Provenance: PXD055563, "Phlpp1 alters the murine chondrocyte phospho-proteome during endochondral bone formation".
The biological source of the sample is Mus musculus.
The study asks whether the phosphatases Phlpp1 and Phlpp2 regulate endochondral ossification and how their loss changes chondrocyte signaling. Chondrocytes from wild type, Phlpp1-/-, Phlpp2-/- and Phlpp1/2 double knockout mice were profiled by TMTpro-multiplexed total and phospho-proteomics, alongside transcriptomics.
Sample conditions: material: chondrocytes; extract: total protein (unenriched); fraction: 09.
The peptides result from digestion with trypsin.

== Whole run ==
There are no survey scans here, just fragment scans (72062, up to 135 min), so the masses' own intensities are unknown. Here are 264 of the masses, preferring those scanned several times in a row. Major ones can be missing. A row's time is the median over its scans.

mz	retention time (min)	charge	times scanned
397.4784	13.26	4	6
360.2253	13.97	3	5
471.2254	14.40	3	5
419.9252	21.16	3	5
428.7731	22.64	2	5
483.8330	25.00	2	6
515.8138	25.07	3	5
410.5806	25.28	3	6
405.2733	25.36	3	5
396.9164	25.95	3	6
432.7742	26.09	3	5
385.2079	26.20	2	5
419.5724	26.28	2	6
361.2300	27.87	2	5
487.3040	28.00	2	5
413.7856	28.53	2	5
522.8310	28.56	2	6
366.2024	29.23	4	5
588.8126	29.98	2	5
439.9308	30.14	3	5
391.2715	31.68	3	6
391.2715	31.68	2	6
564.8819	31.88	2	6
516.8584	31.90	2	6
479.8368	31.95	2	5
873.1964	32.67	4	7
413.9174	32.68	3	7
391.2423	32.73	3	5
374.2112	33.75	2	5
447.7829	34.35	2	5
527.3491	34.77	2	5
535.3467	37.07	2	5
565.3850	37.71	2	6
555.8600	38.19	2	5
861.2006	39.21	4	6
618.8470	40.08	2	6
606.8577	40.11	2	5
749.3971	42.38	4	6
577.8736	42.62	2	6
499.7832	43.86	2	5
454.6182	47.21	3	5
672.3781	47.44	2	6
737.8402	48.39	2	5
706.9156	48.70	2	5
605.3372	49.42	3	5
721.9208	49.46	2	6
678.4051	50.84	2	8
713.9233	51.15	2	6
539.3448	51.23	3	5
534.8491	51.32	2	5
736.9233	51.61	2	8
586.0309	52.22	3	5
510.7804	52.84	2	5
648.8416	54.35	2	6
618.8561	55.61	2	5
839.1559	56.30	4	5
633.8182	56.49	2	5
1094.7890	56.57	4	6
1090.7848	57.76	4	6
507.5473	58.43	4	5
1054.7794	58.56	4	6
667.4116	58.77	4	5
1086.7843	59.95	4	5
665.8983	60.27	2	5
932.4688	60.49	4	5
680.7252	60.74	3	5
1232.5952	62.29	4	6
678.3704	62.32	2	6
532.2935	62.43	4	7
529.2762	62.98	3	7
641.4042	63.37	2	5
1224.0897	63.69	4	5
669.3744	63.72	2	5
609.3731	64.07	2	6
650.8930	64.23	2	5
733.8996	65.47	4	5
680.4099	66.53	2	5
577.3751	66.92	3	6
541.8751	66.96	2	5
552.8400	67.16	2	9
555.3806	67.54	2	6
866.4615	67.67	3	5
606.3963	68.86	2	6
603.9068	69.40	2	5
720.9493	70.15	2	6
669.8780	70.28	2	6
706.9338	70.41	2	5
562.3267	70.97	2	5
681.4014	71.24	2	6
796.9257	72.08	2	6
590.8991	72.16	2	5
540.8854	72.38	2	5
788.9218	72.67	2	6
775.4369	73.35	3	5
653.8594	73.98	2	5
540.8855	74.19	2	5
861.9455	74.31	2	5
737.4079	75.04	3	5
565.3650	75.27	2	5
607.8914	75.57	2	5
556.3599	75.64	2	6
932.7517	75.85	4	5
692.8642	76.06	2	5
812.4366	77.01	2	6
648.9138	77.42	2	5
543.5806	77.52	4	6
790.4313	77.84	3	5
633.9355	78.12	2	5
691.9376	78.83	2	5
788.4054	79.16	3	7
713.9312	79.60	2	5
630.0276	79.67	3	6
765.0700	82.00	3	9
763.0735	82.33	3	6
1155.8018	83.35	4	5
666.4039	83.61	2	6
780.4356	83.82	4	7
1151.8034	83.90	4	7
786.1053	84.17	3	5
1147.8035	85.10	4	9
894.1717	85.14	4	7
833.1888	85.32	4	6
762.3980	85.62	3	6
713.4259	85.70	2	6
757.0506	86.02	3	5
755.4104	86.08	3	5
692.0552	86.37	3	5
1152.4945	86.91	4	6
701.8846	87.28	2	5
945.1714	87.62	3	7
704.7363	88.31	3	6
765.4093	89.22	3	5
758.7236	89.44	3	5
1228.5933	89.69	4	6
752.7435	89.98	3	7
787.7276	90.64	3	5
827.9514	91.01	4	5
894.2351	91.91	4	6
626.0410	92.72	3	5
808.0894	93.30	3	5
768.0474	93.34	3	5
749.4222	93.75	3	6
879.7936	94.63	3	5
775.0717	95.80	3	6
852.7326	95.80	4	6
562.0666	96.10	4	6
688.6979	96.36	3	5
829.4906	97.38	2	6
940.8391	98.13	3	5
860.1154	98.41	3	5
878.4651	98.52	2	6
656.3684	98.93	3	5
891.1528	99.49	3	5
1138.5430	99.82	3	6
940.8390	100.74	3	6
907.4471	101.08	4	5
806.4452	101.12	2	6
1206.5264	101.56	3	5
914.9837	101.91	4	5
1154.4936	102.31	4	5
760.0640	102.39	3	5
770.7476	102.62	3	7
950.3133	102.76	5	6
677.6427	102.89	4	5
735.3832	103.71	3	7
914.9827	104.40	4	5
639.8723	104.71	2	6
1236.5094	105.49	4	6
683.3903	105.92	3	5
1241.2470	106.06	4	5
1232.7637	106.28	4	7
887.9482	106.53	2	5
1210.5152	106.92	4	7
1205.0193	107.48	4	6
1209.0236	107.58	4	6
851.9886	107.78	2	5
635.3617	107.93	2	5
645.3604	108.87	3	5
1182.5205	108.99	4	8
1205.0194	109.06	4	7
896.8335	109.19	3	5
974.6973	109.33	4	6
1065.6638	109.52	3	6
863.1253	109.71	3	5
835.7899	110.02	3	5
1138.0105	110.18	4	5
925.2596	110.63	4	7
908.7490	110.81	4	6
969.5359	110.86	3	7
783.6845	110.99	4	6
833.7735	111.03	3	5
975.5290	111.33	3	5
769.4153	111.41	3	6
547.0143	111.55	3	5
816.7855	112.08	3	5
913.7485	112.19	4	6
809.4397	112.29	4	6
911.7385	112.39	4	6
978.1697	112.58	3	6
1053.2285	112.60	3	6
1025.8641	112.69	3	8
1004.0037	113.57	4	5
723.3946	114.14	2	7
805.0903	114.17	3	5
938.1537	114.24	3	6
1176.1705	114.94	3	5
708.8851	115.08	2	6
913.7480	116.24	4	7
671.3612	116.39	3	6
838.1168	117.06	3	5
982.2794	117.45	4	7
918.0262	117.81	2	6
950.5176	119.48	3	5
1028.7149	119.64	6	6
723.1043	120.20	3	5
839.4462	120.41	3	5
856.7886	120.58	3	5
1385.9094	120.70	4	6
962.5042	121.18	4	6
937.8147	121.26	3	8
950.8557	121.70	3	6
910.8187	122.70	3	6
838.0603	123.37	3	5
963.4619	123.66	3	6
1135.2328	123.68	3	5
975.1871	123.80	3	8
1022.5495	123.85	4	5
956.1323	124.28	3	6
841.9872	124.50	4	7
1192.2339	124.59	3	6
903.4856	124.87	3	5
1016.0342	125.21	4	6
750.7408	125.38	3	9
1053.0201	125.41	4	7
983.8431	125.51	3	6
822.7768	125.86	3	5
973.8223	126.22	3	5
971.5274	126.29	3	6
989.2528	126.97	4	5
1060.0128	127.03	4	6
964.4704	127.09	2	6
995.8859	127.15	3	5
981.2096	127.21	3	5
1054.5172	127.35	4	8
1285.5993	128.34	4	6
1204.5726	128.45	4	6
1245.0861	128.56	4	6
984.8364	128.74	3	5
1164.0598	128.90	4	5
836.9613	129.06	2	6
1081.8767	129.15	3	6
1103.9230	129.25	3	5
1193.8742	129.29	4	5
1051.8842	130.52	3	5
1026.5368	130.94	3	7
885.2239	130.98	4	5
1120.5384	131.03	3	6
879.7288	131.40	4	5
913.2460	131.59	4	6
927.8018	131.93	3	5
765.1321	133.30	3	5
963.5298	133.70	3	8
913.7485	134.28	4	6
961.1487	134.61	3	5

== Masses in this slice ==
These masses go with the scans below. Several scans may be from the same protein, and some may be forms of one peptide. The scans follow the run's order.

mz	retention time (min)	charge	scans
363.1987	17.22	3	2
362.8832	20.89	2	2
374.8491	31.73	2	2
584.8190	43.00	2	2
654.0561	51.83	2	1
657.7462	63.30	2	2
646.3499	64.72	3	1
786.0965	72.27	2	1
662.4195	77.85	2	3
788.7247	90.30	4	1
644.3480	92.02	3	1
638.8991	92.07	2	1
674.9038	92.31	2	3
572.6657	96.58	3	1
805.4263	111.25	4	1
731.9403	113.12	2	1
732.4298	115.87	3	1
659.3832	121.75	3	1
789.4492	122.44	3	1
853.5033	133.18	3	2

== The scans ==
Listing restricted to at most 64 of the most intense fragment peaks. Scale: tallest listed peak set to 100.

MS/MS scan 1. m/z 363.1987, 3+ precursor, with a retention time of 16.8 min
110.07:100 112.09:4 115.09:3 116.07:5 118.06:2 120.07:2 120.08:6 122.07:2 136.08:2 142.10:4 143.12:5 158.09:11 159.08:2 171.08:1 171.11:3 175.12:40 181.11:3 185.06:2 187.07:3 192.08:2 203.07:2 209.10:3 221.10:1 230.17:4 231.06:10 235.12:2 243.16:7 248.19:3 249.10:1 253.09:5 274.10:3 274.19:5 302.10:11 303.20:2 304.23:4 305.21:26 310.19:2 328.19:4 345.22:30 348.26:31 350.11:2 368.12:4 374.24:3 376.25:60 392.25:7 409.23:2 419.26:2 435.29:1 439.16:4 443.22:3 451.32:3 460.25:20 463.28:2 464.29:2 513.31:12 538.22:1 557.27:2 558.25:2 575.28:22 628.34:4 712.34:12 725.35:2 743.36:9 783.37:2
Leading candidate: [TMTpro]-AHDDAVR
Reliability: near certain
From: Pescadillo homolog (Pes1, Q9EQ61)
Annotated peaks: imm H at 110.07 | b1 at 376.25 | y1 at 175.12 | a1 at 348.26 | y3 at 345.22 | intact tag at 305.21 | y5 at 575.28 | y4 at 460.25 | y6 at 712.34 | b2 at 513.31 | y1-NH3 at 158.09 | DDA internal at 302.10 | DD internal at 231.06 | b4 at 743.36 | HD internal at 253.09 | AV-CO internal at 143.12 | y2 at 274.19 | imm R-NH3 at 112.09 | HDDA internal at 439.16 | y3-NH3 at 328.19 | b3 at 628.34 | HDD internal at 368.12 | DA internal at 187.07 | AV internal at 171.11 | y4-NH3 at 443.22 | DA-CO internal at 159.08 | DD-CO internal at 203.07 | y5-NH3 at 558.25 | y5-H2O at 557.27 | b4-H2O at 725.35

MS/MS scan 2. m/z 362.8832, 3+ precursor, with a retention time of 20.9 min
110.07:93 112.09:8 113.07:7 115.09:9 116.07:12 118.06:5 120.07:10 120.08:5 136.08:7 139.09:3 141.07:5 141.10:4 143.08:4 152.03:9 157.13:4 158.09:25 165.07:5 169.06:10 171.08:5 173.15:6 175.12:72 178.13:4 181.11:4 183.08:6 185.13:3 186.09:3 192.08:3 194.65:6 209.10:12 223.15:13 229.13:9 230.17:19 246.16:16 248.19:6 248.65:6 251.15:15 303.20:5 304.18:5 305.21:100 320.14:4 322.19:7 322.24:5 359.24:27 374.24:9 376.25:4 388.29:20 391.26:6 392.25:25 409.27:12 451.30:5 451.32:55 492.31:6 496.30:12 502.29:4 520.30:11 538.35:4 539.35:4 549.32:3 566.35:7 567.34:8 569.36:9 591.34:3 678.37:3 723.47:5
Leading candidate: [TMTpro]-SQAHLAR
Reliability: near certain
From: Complement C4-B (C4b, P01029)
Annotated peaks: intact tag at 305.21 | imm H at 110.07 | y1 at 175.12 | y3 at 359.24 | b1 at 392.25 | y1-NH3 at 158.09 | y2 at 246.16 | y4 at 496.30 | b2 at 520.30 | y2-NH3 at 229.13 | imm R-NH3 at 112.09 | y5 at 567.34 | AHL internal at 322.19 | a2 at 492.31 | y4^2 at 248.65 | b2-H2O at 502.29 | b3 at 591.34 | y6-NH3 at 678.37

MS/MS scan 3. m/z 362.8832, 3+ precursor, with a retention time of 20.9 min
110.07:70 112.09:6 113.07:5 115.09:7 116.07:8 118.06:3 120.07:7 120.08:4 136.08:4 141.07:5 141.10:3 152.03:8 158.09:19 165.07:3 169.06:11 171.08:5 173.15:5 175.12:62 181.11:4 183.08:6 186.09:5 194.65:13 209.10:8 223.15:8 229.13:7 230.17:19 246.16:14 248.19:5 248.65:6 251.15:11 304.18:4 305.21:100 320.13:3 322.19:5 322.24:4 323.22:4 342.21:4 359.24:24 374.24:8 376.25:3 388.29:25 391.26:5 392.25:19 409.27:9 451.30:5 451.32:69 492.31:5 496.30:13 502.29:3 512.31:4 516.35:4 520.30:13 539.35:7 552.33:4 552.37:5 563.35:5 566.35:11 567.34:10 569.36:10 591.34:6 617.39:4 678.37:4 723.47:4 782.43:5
Same precursor as scan 2 and at about the same time. The peaks in common include that scan's b2, b3, y1, y2, y3, y4, y4^2 and y5.
Leading candidate: [TMTpro]-SQAHLAR
Reliability: near certain
From: Complement C4-B (C4b, P01029)
Annotated peaks: intact tag at 305.21 | imm H at 110.07 | y1 at 175.12 | y3 at 359.24 | b1 at 392.25 | y1-NH3 at 158.09 | y2 at 246.16 | b2 at 520.30 | y4 at 496.30 | y5 at 567.34 | y2-NH3 at 229.13 | imm R-NH3 at 112.09 | y4^2 at 248.65 | b3 at 591.34 | a2 at 492.31 | a3 at 563.35 | AHL internal at 322.19 | y6-NH3 at 678.37 | y3-NH3 at 342.21 | b2-H2O at 502.29

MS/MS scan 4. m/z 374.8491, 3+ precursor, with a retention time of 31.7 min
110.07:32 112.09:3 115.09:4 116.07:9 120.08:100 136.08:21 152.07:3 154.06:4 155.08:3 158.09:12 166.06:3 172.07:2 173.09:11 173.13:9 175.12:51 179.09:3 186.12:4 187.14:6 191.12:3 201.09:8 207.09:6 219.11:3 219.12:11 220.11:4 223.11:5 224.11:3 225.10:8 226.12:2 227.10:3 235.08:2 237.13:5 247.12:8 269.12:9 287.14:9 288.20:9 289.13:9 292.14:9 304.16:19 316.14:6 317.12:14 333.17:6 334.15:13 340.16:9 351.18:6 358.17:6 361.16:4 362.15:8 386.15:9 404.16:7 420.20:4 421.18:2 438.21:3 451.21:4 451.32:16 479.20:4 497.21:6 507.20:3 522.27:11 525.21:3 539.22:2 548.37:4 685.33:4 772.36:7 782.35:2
Leading candidate: NVHSYFAER
Reliability: near certain
From: Annexin A8 (Anxa8, O35640)
Annotated peaks: imm F at 120.08 | y1 at 175.12 | imm H at 110.07 | imm Y at 136.08 | y2 at 304.16 | b3-NH3 at 334.15 | y1-NH3 at 158.09 | y4 at 522.27 | AE-CO internal at 173.09 | y2-NH3 at 287.14 | HS internal at 225.10 | AE internal at 201.09 | y6 at 772.36 | HS-H2O internal at 207.09 | b3-H2O at 333.17 | b3 at 351.18 | y3-NH3 at 358.17 | VH internal at 237.13 | b4-H2O at 420.20 | y5 at 685.33 | a2 at 186.12 | b4 at 438.21 | FA-CO internal at 191.12 | imm R-NH3 at 112.09 | FA internal at 219.11 | b4-NH3 at 421.18

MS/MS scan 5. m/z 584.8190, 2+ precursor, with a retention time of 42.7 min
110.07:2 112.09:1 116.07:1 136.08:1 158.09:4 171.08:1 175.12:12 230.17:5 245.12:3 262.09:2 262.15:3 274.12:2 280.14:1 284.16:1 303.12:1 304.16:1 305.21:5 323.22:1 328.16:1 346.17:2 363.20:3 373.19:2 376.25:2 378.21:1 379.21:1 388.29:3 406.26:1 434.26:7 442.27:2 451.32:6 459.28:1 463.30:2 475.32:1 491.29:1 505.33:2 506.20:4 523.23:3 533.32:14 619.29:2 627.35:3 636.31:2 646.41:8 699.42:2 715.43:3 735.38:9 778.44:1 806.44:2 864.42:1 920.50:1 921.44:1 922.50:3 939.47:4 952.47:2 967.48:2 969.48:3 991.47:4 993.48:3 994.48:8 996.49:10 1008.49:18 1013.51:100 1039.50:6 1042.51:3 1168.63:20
Leading candidate: [TMTpro]-EVIC[Carbamidomethyl]TSR
Reliability: near certain
From: U6 snRNA-associated Sm-like protein LSm4 (Lsm4, Q9QXA5)
Annotated peaks: p at 1168.63 | b2 at 533.32 | y1 at 175.12 | y6 at 735.38 | b3 at 646.41 | b1 at 434.26 | intact tag at 305.21 | y4-NH3 at 506.20 | y1-NH3 at 158.09 | y2 at 262.15 | y3 at 363.20 | y2-NH3 at 245.12 | y4 at 523.23 | y5 at 636.31 | y3-NH3 at 346.17 | b4 at 806.44 | VIC[Carbamidomethyl] internal at 373.19 | a2 at 505.33 | y5-NH3 at 619.29 | imm R-NH3 at 112.09 | a1 at 406.26 | a4 at 778.44

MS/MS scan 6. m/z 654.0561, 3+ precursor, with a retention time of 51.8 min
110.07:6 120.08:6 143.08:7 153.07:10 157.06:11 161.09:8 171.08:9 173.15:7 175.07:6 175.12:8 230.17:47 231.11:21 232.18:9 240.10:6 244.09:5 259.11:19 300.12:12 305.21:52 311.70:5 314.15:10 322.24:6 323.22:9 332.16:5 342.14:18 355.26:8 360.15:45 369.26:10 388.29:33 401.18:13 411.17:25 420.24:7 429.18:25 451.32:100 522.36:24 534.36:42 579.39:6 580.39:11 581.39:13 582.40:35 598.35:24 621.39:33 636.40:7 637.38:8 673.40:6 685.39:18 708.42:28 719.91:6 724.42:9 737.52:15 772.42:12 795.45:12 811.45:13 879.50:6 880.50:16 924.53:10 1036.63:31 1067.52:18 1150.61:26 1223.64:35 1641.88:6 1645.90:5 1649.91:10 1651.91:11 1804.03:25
Leading candidate: [TMTpro]-K[TMTpro]PSDISSDAK[TMTpro]
Reliability: near certain
From: Papillary Renal Cell carcinoma (Translocation-associated) (Prcc, Q9EQC8)
Annotated peaks: y1 at 451.32 | intact tag at 305.21 | y9 at 1223.64 | b4 at 1036.63 | y2 at 522.36 | b1 at 737.52 | y5 at 811.45 | PSD internal at 300.12 | y6 at 924.53 | b1^2 at 369.26 | y4 at 724.42 | y3 at 637.38 | b8^2 at 719.91

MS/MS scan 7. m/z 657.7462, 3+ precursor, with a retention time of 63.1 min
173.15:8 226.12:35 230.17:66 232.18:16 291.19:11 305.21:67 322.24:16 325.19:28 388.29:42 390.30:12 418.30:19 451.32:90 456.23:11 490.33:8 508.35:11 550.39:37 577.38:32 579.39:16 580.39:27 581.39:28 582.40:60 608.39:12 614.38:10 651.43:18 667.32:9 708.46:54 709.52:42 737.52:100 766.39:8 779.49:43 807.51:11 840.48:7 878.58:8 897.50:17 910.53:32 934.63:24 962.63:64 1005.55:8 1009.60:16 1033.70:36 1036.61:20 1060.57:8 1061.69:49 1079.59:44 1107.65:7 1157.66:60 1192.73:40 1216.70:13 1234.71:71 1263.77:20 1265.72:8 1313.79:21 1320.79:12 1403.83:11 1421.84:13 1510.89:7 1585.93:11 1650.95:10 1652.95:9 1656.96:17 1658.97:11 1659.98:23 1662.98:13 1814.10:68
Leading candidate: [TMTpro]-K[TMTpro]PQVMAGTVK[TMTpro]
Reliability: near certain
From: Pescadillo homolog (Pes1, Q9EQ61)
Annotated peaks: b1 at 737.52 | y1 at 451.32 | y9 at 1234.71 | intact tag at 305.21 | b3 at 962.63 | y4 at 708.46 | b4 at 1061.69 | y5 at 779.49 | a1 at 709.52 | b5 at 1192.73 | y2 at 550.39 | a4 at 1033.70 | PQ internal at 226.12 | y6 at 910.53 | PQV internal at 325.19 | a3 at 934.63 | b6 at 1263.77 | y3 at 651.43 | y7 at 1009.60 | y9-H2O at 1216.70 | b8 at 1421.84 | b7 at 1320.79 | b8-H2O at 1403.83 | PQVM internal at 456.23

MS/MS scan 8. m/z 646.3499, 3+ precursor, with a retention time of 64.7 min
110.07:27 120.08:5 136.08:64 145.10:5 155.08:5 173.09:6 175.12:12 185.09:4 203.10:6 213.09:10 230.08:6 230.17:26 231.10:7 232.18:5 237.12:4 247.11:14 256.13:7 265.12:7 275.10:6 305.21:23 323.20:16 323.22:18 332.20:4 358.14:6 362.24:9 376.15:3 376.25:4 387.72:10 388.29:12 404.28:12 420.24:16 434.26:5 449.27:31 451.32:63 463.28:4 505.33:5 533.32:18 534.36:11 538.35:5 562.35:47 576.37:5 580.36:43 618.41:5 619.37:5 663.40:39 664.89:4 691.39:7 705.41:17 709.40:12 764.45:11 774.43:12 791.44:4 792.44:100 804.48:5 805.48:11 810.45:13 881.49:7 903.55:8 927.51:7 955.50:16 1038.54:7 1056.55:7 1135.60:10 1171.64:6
Leading candidate: [TMTpro]-GSITEYTATEEK[TMTpro]
Reliability: near certain
From: BCL2/adenovirus E1B 19 kDa protein-interacting protein 2 (Bnip2, O54940)
Annotated peaks: b5 at 792.44 | imm Y at 136.08 | y1 at 451.32 | b3 at 562.35 | y2 at 580.36 | b4 at 663.40 | b2 at 449.27 | intact tag at 305.21 | b6 at 955.50 | YT-H2O internal at 247.11 | y4 at 810.45 | y3 at 709.40 | b5-H2O at 774.43 | a5 at 764.45 | a3 at 534.36 | TE-H2O internal at 213.09 | b1 at 362.24 | YT internal at 265.12 | a6 at 927.51 | TE internal at 231.10 | y5 at 881.49 | b7-H2O at 1038.54 | y3-H2O at 691.39 | b7 at 1056.55 | TA internal at 173.09 | TE-CO internal at 203.10 | TA-H2O internal at 155.08 | TA-CO internal at 145.10 | YT-CO internal at 237.12

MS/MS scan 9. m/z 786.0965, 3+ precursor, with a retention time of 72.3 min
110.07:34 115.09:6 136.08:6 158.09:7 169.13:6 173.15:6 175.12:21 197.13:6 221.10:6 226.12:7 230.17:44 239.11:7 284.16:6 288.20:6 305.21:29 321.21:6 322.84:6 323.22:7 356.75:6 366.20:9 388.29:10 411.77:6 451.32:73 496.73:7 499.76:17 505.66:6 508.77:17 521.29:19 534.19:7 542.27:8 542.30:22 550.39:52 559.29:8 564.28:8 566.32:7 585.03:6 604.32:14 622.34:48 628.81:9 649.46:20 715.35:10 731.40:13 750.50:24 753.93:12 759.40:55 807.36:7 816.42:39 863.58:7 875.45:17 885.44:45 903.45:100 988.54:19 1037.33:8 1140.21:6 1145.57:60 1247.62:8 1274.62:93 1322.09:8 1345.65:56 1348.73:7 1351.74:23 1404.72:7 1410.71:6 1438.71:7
Leading candidate: [TMTpro]-SETHGSLEEAM[Oxidation]LTVVK[TMTpro] isolated at M+1
Reliability: near certain
From: Annexin A8 (Anxa8, O35640)
Annotated peaks: b6 at 903.45 | b9 at 1274.62 | y1 at 451.32 | b8 at 1145.57 | b10 at 1345.65 | b4 at 759.40 | y2 at 550.39 | b3 at 622.34 | b6-H2O at 885.44 | b5 at 816.42 | imm H at 110.07 | intact tag at 305.21 | y4 at 750.50 | y3 at 649.46 | b2 at 521.29 | b7^2 at 508.77 | b7-H2O^2 at 499.76 | a6 at 875.45 | b3-H2O at 604.32 | a4 at 731.40 | b9-H2O^2 at 628.81 | b8-H2O^2 at 564.28 | y5 at 863.58 | TH internal at 239.11 | TH-H2O internal at 221.10

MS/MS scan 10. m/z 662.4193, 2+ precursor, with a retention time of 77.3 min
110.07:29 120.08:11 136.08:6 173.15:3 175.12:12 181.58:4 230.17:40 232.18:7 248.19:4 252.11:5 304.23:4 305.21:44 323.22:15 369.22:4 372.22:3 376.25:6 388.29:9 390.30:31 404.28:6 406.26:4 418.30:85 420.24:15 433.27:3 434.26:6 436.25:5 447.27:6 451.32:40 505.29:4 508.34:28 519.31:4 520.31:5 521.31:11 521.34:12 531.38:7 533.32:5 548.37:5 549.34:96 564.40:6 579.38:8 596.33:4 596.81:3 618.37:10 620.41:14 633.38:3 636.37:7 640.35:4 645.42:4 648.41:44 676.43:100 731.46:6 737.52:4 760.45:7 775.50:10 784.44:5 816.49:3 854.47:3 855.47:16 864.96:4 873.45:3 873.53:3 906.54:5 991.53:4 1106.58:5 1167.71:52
Leading candidate: [TMTpro]-LMVPAGK[TMTpro]
Reliability: near certain
From: Dehydrogenase/reductase SDR family member 1 (Dhrs1, Q99L04)
Annotated peaks: y4 at 676.43 | b2 at 549.34 | b1 at 418.30 | intact tag at 305.21 | b3 at 648.41 | y1 at 451.32 | a1 at 390.30 | y2 at 508.34 | a3 at 620.41 | a2 at 521.34 | y5 at 775.50 | y3 at 579.38 | y6 at 906.54 | b5 at 816.49

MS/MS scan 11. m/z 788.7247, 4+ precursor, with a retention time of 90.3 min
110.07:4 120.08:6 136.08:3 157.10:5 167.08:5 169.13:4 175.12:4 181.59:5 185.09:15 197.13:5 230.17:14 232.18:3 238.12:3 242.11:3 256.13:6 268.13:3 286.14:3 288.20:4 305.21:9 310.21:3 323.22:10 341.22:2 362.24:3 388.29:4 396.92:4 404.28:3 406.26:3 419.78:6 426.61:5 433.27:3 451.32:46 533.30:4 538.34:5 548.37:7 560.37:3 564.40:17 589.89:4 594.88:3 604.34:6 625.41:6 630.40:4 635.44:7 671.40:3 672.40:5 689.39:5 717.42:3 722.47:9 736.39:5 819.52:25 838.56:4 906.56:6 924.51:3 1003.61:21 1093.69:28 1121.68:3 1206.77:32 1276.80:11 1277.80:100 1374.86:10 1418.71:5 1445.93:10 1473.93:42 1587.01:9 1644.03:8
Leading candidate: [TMTpro]-TK[TMTpro]PASLAPVLGTTTTTPSPSAIK[TMTpro]
Reliability: near certain
From: Papillary Renal Cell carcinoma (Translocation-associated) (Prcc, Q9EQC8)
Annotated peaks: b7 at 1277.80 | y1 at 451.32 | b9 at 1473.93 | b6 at 1206.77 | b5 at 1093.69 | y5 at 819.52 | y7 at 1003.61 | y2 at 564.40 | PS internal at 185.09 | a9 at 1445.93 | b8 at 1374.86 | intact tag at 305.21 | y4 at 722.47 | b10 at 1587.01 | b11 at 1644.03 | y3 at 635.44 | y6 at 906.56 | PAS internal at 256.13 | b2^2 at 419.78 | b5-H2O^2 at 538.34 | PS-CO internal at 157.10 | PV internal at 197.13 | PS-H2O internal at 167.08 | PV-CO internal at 169.13 | b2 at 838.56 | b7-H2O^2 at 630.40 | PAS-H2O internal at 238.12 | PVL internal at 310.21 | b6-H2O^2 at 594.88 | TPS-H2O internal at 268.13 | b1 at 406.26 | TPS internal at 286.14

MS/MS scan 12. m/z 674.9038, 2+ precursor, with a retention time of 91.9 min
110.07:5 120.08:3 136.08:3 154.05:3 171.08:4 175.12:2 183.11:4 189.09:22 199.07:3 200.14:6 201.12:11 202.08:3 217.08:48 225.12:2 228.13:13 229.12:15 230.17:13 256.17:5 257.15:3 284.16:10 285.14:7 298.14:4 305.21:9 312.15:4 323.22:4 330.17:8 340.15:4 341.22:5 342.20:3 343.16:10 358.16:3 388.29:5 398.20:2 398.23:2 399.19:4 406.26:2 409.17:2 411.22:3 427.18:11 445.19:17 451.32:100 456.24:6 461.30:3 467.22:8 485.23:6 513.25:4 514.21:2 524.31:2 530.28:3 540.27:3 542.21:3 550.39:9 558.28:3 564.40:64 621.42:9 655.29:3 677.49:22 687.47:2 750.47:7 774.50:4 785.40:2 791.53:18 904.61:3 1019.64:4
Leading candidate: SEIDLNLIK[TMTpro]
Reliability: near certain
From: Annexin A8 (Anxa8, O35640)
Annotated peaks: y1 at 451.32 | y2 at 564.40 | b2 at 217.08 | y3 at 677.49 | a2 at 189.09 | y4 at 791.53 | b4 at 445.19 | ID internal at 229.12 | LN internal at 228.13 | b4-H2O at 427.18 | ID-CO internal at 201.12 | DLN internal at 343.16 | intact tag at 305.21 | b3 at 330.17 | LN-CO internal at 200.14 | IDLN internal at 456.24 | LNL internal at 341.22 | y4-NH3 at 774.50 | b3-H2O at 312.15 | y6 at 1019.64 | EID-H2O internal at 340.15 | b6-NH3 at 655.29 | b5-H2O at 540.27 | y5 at 904.61 | b2-H2O at 199.07 | IDL internal at 342.20 | b5 at 558.28 | EID internal at 358.16 | a5 at 530.28 | b7 at 785.40

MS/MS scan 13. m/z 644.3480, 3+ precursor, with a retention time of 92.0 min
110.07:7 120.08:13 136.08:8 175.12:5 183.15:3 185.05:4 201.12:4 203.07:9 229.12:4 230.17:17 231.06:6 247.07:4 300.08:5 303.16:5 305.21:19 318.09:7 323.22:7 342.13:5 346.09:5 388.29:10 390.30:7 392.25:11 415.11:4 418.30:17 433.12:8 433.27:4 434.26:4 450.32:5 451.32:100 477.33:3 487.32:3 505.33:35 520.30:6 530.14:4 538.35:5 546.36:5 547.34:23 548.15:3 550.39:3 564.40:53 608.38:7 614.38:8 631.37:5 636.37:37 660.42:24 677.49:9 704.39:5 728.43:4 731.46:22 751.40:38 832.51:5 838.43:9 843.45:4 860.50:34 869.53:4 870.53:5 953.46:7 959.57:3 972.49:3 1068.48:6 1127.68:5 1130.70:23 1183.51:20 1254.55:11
Leading candidate: [TMTpro]-SLMDSDDDALLK[TMTpro]
Reliability: near certain
From: Short-chain dehydrogenase/reductase 3 (Dhrs3, O88876)
Annotated peaks: y1 at 451.32 | y2 at 564.40 | b4 at 751.40 | b3 at 636.37 | b2 at 505.33 | b8 at 1183.51 | intact tag at 305.21 | b1 at 392.25 | b9 at 1254.55 | y3 at 677.49 | DS internal at 203.07 | b5 at 838.43 | DSDD internal at 433.12 | DSD internal at 318.09 | a3 at 608.38 | b6 at 953.46 | DD internal at 231.06 | b7 at 1068.48 | DDD internal at 346.09 | DSD-H2O internal at 300.08 | MD internal at 247.07 | DS-H2O internal at 185.05 | a2 at 477.33 | b2-H2O at 487.32
Likely also present: [TMTpro]-LELAEVEDNYK[TMTpro]/3 at m/z 644.36, with b2 at 547.34 | y2 at 614.38 | b3 at 660.42 | y3 at 728.43 | b4 at 731.46 | y4 at 843.45 | b5 at 860.50 | b6 at 959.57 | y5 at 972.49

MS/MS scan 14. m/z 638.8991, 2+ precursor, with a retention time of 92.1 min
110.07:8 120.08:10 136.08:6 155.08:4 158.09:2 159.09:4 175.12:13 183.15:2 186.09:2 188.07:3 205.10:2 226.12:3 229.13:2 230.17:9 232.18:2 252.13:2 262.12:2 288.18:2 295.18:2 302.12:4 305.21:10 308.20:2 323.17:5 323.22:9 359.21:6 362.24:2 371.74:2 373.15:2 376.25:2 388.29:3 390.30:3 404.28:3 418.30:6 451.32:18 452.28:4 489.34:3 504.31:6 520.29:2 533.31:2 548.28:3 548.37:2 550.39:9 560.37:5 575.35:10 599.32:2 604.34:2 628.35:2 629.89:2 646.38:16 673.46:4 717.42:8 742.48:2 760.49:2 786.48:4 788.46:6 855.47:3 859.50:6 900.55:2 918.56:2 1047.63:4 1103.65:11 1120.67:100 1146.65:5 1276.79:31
Leading candidate: [TMTpro]-LAALSASLAR
Reliability: near certain
From: Pescadillo homolog (Pes1, Q9EQ61)
Annotated peaks: p at 1276.79 | y1 at 175.12 | intact tag at 305.21 | y7 at 717.42 | y7^2 at 359.21 | y9 at 859.50 | b1 at 418.30 | y8 at 788.46 | b3 at 560.37 | b4 at 673.46 | b2 at 489.34 | a1 at 390.30 | b7-H2O at 900.55 | y2-NH3 at 229.13 | b7 at 918.56 | y1-NH3 at 158.09 | b5 at 760.49 | p-H2O^2 at 629.89 | b5-H2O at 742.48 | y6 at 604.34

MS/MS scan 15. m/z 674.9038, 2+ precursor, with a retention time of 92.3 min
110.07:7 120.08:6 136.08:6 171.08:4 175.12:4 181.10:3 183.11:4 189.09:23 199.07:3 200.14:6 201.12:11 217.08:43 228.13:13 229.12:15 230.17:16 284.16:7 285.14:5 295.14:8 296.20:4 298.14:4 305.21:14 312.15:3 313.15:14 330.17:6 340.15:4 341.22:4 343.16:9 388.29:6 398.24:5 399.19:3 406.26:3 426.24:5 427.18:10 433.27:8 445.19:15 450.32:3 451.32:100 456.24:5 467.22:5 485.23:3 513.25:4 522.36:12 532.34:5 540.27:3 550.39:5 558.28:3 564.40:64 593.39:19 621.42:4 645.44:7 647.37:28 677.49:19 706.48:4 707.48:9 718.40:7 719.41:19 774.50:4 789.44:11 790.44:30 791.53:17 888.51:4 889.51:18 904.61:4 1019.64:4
The same precursor as scan 12 and at about the same time. The peaks in common include scan 12's b4, b5, y1, y2, y3, y4, y5 and y6.
Leading candidate: SEIDLNLIK[TMTpro]
Reliability: near certain
From: Annexin A8 (Anxa8, O35640)
Annotated peaks: y1 at 451.32 | y2 at 564.40 | b2 at 217.08 | a2 at 189.09 | y3 at 677.49 | y4 at 791.53 | ID internal at 229.12 | b4 at 445.19 | intact tag at 305.21 | LN internal at 228.13 | ID-CO internal at 201.12 | b4-H2O at 427.18 | DLN internal at 343.16 | LN-CO internal at 200.14 | b3 at 330.17 | IDLN internal at 456.24 | LNL internal at 341.22 | y5 at 904.61 | y4-NH3 at 774.50 | y6 at 1019.64 | b3-H2O at 312.15 | b2-H2O at 199.07 | b5 at 558.28 | b5-H2O at 540.27

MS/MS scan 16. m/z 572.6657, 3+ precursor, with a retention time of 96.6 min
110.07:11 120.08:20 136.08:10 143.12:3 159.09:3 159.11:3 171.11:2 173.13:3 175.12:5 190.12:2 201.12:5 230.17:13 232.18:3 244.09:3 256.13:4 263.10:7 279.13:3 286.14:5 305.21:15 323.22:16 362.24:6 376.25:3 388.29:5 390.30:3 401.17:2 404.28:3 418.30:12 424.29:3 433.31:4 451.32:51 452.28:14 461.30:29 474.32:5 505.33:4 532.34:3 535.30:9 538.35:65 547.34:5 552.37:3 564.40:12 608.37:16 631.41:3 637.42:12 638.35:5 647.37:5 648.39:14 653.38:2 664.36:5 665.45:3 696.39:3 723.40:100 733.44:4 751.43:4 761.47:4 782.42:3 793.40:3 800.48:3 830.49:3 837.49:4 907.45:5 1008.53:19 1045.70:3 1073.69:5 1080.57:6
Leading candidate: [TMTpro]-GVFDLGDAVSK[TMTpro]
Reliability: near certain
From: Complement C4-B (C4b, P01029)
Annotated peaks: b4 at 723.40 | y2 at 538.35 | y1 at 451.32 | b2 at 461.30 | imm F at 120.08 | b7 at 1008.53 | b3 at 608.37 | intact tag at 305.21 | y3 at 637.42 | FD internal at 263.10 | b1 at 362.24 | DLG internal at 286.14 | a2 at 433.31 | LG-CO internal at 143.12 | GDA internal at 244.09 | LG internal at 171.11 | DLGD internal at 401.17

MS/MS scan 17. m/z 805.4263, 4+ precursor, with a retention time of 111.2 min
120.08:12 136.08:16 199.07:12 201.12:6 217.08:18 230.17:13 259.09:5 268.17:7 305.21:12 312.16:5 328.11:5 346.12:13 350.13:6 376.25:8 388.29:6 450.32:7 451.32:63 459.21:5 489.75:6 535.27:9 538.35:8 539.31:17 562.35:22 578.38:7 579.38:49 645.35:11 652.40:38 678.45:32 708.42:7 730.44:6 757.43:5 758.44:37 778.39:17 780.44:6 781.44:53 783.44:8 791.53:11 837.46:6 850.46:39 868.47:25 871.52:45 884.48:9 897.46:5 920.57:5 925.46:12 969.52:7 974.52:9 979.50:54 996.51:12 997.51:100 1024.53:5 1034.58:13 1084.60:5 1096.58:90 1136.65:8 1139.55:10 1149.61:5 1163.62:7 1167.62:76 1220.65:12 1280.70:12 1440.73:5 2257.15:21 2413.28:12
Leading candidate: [TMTpro]-DDVSGFVDPGLVLQDAQALHEAGEK[TMTpro]
Reliability: very likely
From: Annexin A8 (Anxa8, O35640)
Annotated peaks: y1 at 451.32 | y2-H2O at 562.35 | b5 at 778.39 | intact tag at 305.21 | b6 at 925.46 | imm F at 120.08 | b8 at 1139.55 | y6 at 974.52 | b2 at 535.27 | y4 at 708.42 | y5 at 837.46 | b7 at 1024.53 | a6 at 897.46

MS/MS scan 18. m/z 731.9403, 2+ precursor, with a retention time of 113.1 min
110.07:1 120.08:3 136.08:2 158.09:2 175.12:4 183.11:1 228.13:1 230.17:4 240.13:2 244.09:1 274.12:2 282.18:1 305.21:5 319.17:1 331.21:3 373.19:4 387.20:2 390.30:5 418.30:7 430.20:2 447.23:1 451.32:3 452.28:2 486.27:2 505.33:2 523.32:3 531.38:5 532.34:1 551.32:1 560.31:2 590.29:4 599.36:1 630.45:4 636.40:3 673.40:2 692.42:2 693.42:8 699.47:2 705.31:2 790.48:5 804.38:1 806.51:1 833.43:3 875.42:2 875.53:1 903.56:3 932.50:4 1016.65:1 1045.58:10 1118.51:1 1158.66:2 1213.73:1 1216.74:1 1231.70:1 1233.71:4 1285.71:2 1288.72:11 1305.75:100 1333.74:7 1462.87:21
Leading candidate: [TMTpro]-ILVC[Carbamidomethyl]LLQGSR
Reliability: near certain
From: Annexin A8 (Anxa8, O35640)
Annotated peaks: p at 1462.87 | y9 at 1045.58 | b1 at 418.30 | b4 at 790.48 | a1 at 390.30 | b2 at 531.38 | intact tag at 305.21 | b3 at 630.45 | y1 at 175.12 | y8 at 932.50 | LVC[Carbamidomethyl] internal at 373.19 | b5 at 903.56 | y7 at 833.43 | y1-NH3 at 158.09 | y5 at 560.31 | LVC[Carbamidomethyl]L internal at 486.27 | y6 at 673.40 | y4-NH3 at 430.20 | C[Carbamidomethyl]LL internal at 387.20 | b6 at 1016.65 | y4 at 447.23 | y3 at 319.17
Likely also present: [TMTpro]-FALGISAINEAVDSGDVGR/3 at m/z 732.39, with y3 at 331.21 | b2 at 523.32 | y6 at 590.29 | b3 at 636.40 | b4 at 693.42 | y7 at 705.31 | y8 at 804.38 | b5 at 806.51 | y9 at 875.42 | y11 at 1118.51

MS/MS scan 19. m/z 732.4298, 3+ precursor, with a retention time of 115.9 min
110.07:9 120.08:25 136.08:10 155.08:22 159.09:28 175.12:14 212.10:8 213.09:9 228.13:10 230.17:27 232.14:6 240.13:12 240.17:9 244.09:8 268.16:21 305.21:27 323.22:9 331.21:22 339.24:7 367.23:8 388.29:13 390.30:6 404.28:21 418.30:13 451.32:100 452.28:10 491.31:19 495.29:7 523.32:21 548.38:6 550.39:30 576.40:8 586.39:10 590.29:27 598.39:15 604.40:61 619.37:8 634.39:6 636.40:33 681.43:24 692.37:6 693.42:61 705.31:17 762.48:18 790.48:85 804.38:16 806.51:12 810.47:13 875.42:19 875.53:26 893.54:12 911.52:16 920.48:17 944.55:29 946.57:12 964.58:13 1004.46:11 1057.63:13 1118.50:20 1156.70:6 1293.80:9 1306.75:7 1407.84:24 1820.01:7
Leading candidate: [TMTpro]-VSLWPGLVQTEMVK[TMTpro]
Reliability: near certain
From: Dehydrogenase/reductase SDR family member 1 (Dhrs1, Q99L04)
Annotated peaks: y1 at 451.32 | b4 at 790.48 | b3 at 604.40 | y2 at 550.39 | b6 at 944.55 | imm W at 159.09 | intact tag at 305.21 | y3 at 681.43 | PGL internal at 268.16 | b1 at 404.28 | b2 at 491.31 | a4 at 762.48 | y5 at 911.52 | y4 at 810.47 | b7 at 1057.63 | b3-H2O at 586.39 | PGLV internal at 367.23 | a3 at 576.40 | PGLVQ internal at 495.29 | b8 at 1156.70

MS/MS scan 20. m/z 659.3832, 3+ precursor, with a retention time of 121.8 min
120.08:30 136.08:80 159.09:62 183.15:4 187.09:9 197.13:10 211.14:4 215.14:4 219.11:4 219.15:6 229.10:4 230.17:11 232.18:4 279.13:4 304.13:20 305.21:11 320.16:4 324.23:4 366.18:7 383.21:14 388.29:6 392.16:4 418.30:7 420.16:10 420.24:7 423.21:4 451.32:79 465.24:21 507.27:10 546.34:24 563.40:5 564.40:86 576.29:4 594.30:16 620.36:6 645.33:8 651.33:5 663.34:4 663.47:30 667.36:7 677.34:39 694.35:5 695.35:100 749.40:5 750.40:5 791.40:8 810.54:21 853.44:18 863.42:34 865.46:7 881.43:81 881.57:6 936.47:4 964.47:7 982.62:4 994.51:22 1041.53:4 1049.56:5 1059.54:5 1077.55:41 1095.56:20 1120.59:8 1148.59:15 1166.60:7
Leading candidate: [TMTpro]-DSSTWLTAFVLK[TMTpro]
Reliability: near certain
From: Complement C4-B (C4b, P01029) (or a close relative)
Annotated peaks: b4 at 695.35 | y2 at 564.40 | b5 at 881.43 | y1 at 451.32 | imm W at 159.09 | b7-H2O at 1077.55 | b4-H2O at 677.34 | b5-H2O at 863.42 | imm F at 120.08 | y3 at 663.47 | b6 at 994.51 | y4 at 810.54 | b7 at 1095.56 | a5 at 853.44 | b3 at 594.30 | b8-H2O at 1148.59 | intact tag at 305.21 | LT-H2O internal at 197.13 | b2 at 507.27 | b1 at 420.24 | b8 at 1166.60 | a4 at 667.36 | y5 at 881.57 | y6 at 982.62 | b3-H2O at 576.29 | LT internal at 215.14 | TAF internal at 320.16 | AF internal at 219.11

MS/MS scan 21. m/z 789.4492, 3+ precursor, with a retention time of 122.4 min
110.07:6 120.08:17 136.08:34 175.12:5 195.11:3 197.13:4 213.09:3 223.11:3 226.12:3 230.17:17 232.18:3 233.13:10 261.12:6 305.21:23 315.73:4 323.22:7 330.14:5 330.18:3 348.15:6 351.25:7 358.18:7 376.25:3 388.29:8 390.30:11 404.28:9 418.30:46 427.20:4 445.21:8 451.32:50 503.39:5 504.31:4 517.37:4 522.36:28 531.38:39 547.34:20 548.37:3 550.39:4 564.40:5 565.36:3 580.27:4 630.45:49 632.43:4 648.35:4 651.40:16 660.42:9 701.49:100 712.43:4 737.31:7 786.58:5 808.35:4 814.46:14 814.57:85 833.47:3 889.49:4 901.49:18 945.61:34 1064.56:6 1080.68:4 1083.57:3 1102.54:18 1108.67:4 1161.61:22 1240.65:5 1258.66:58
Leading candidate: [TMTpro]-LIVALMYPPYSYEAK[TMTpro]
Reliability: near certain
From: Annexin A8 (Anxa8, O35640)
Annotated peaks: b4 at 701.49 | b5 at 814.57 | y8 at 1258.66 | y1 at 451.32 | b3 at 630.45 | b1 at 418.30 | b2 at 531.38 | imm Y at 136.08 | b6 at 945.61 | y2 at 522.36 | intact tag at 305.21 | y7 at 1161.61 | y5 at 901.49 | y3 at 651.40 | y4 at 814.46 | a1 at 390.30 | YP-CO internal at 233.13 | PPYS internal at 445.21 | YPP internal at 358.18 | PPYSYE internal at 737.31 | y6 at 1064.56 | PYS internal at 348.15 | YP internal at 261.12 | PYS-H2O internal at 330.14 | a5 at 786.58 | a2 at 503.39 | y8-H2O at 1240.65 | b7 at 1108.67 | a7 at 1080.68 | PP internal at 195.11

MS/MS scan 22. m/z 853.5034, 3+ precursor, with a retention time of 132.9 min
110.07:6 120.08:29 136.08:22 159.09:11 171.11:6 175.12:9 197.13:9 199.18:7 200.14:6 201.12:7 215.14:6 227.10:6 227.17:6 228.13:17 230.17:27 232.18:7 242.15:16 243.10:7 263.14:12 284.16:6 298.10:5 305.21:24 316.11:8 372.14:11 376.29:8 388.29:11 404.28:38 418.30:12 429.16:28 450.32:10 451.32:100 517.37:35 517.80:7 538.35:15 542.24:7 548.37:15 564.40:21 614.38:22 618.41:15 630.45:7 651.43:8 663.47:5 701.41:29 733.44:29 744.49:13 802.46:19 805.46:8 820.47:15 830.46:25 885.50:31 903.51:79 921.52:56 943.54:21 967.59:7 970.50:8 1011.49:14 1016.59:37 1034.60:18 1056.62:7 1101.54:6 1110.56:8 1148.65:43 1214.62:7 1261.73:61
Leading candidate: [TMTpro]-VITDSTLNLIQLLESYK[TMTpro]
Reliability: near certain
From: Tripartite motif-containing protein 16 (Trim16, Q99PP9)
Annotated peaks: y1 at 451.32 | b6-H2O at 903.51 | b9 at 1261.73 | b6 at 921.52 | b8 at 1148.65 | b1 at 404.28 | b7-H2O at 1016.59 | b2 at 517.37 | b4 at 733.44 | y3 at 701.41 | y4 at 830.46 | intact tag at 305.21 | imm Y at 136.08 | y2 at 614.38 | y5 at 943.54 | b5-H2O at 802.46 | b7 at 1034.60 | LN internal at 228.13 | IQ internal at 242.15 | b5 at 820.47 | b3 at 618.41 | IT-H2O internal at 197.13 | a1 at 376.29 | LI-CO internal at 199.18 | y6 at 1056.62 | LI internal at 227.17 | IT internal at 215.14 | LN-CO internal at 200.14

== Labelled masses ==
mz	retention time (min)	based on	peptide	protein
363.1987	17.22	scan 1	[TMTpro]-AHDDAVR	Pes1
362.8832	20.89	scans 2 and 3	[TMTpro]-SQAHLAR	C4b
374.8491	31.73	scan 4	NVHSYFAER	Anxa8
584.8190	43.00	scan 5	[TMTpro]-EVIC[Carbamidomethyl]TSR	Lsm4
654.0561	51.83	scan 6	[TMTpro]-K[TMTpro]PSDISSDAK[TMTpro]	Prcc
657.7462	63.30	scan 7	[TMTpro]-K[TMTpro]PQVMAGTVK[TMTpro]	Pes1
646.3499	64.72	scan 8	[TMTpro]-GSITEYTATEEK[TMTpro]	Bnip2
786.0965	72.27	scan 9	[TMTpro]-SETHGSLEEAM[Oxidation]LTVVK[TMTpro] isolated at M+1	Anxa8
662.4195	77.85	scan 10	[TMTpro]-LMVPAGK[TMTpro]	Dhrs1
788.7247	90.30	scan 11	[TMTpro]-TK[TMTpro]PASLAPVLGTTTTTPSPSAIK[TMTpro]	Prcc
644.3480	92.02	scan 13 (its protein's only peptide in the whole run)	[TMTpro]-SLMDSDDDALLK[TMTpro]	Dhrs3 (rests on one peptide)
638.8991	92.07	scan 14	[TMTpro]-LAALSASLAR	Pes1
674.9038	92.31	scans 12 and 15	SEIDLNLIK[TMTpro]	Anxa8
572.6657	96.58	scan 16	[TMTpro]-GVFDLGDAVSK[TMTpro]	C4b
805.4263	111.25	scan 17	[TMTpro]-DDVSGFVDPGLVLQDAQALHEAGEK[TMTpro]	Anxa8
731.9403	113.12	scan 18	[TMTpro]-ILVC[Carbamidomethyl]LLQGSR	Anxa8
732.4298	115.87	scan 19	[TMTpro]-VSLWPGLVQTEMVK[TMTpro]	Dhrs1
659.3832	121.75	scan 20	[TMTpro]-DSSTWLTAFVLK[TMTpro]	C4b (or a close relative)
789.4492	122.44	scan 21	[TMTpro]-LIVALMYPPYSYEAK[TMTpro]	Anxa8
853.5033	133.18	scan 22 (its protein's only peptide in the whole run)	[TMTpro]-VITDSTLNLIQLLESYK[TMTpro]	Trim16 (rests on one peptide)

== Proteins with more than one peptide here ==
- Scans 1, 7 and 14: 3 peptides of Pescadillo homolog (Pes1, Q9EQ61). These scans cover residues 276-285, 504-513 and 567-573 of its 584 residues.
- Scans 2, 3, 16 and 20: 3 peptides of Complement C4-B (C4b, P01029). These scans cover residues 747-753, 915-925 and 1069-1080 of its 1738 residues. 1 of the peptides could also come from a close relative.
- Scans 4, 9, 12, 15, 17, 18 and 21: 6 peptides of Annexin A8 (Anxa8, O35640). These scans cover residues 86-100, 158-192, 234-249, 253-261 and 284-292 of its 327 residues.
- Scans 6 and 11: 2 peptides of Papillary Renal Cell carcinoma (Translocation-associated) (Prcc, Q9EQC8). These scans cover residues 207-216 and 224-246 of its 491 residues.
- Scans 10 and 19: 2 peptides of Dehydrogenase/reductase SDR family member 1 (Dhrs1, Q99L04). These scans cover residues 137-143 and 189-202 of its 313 residues.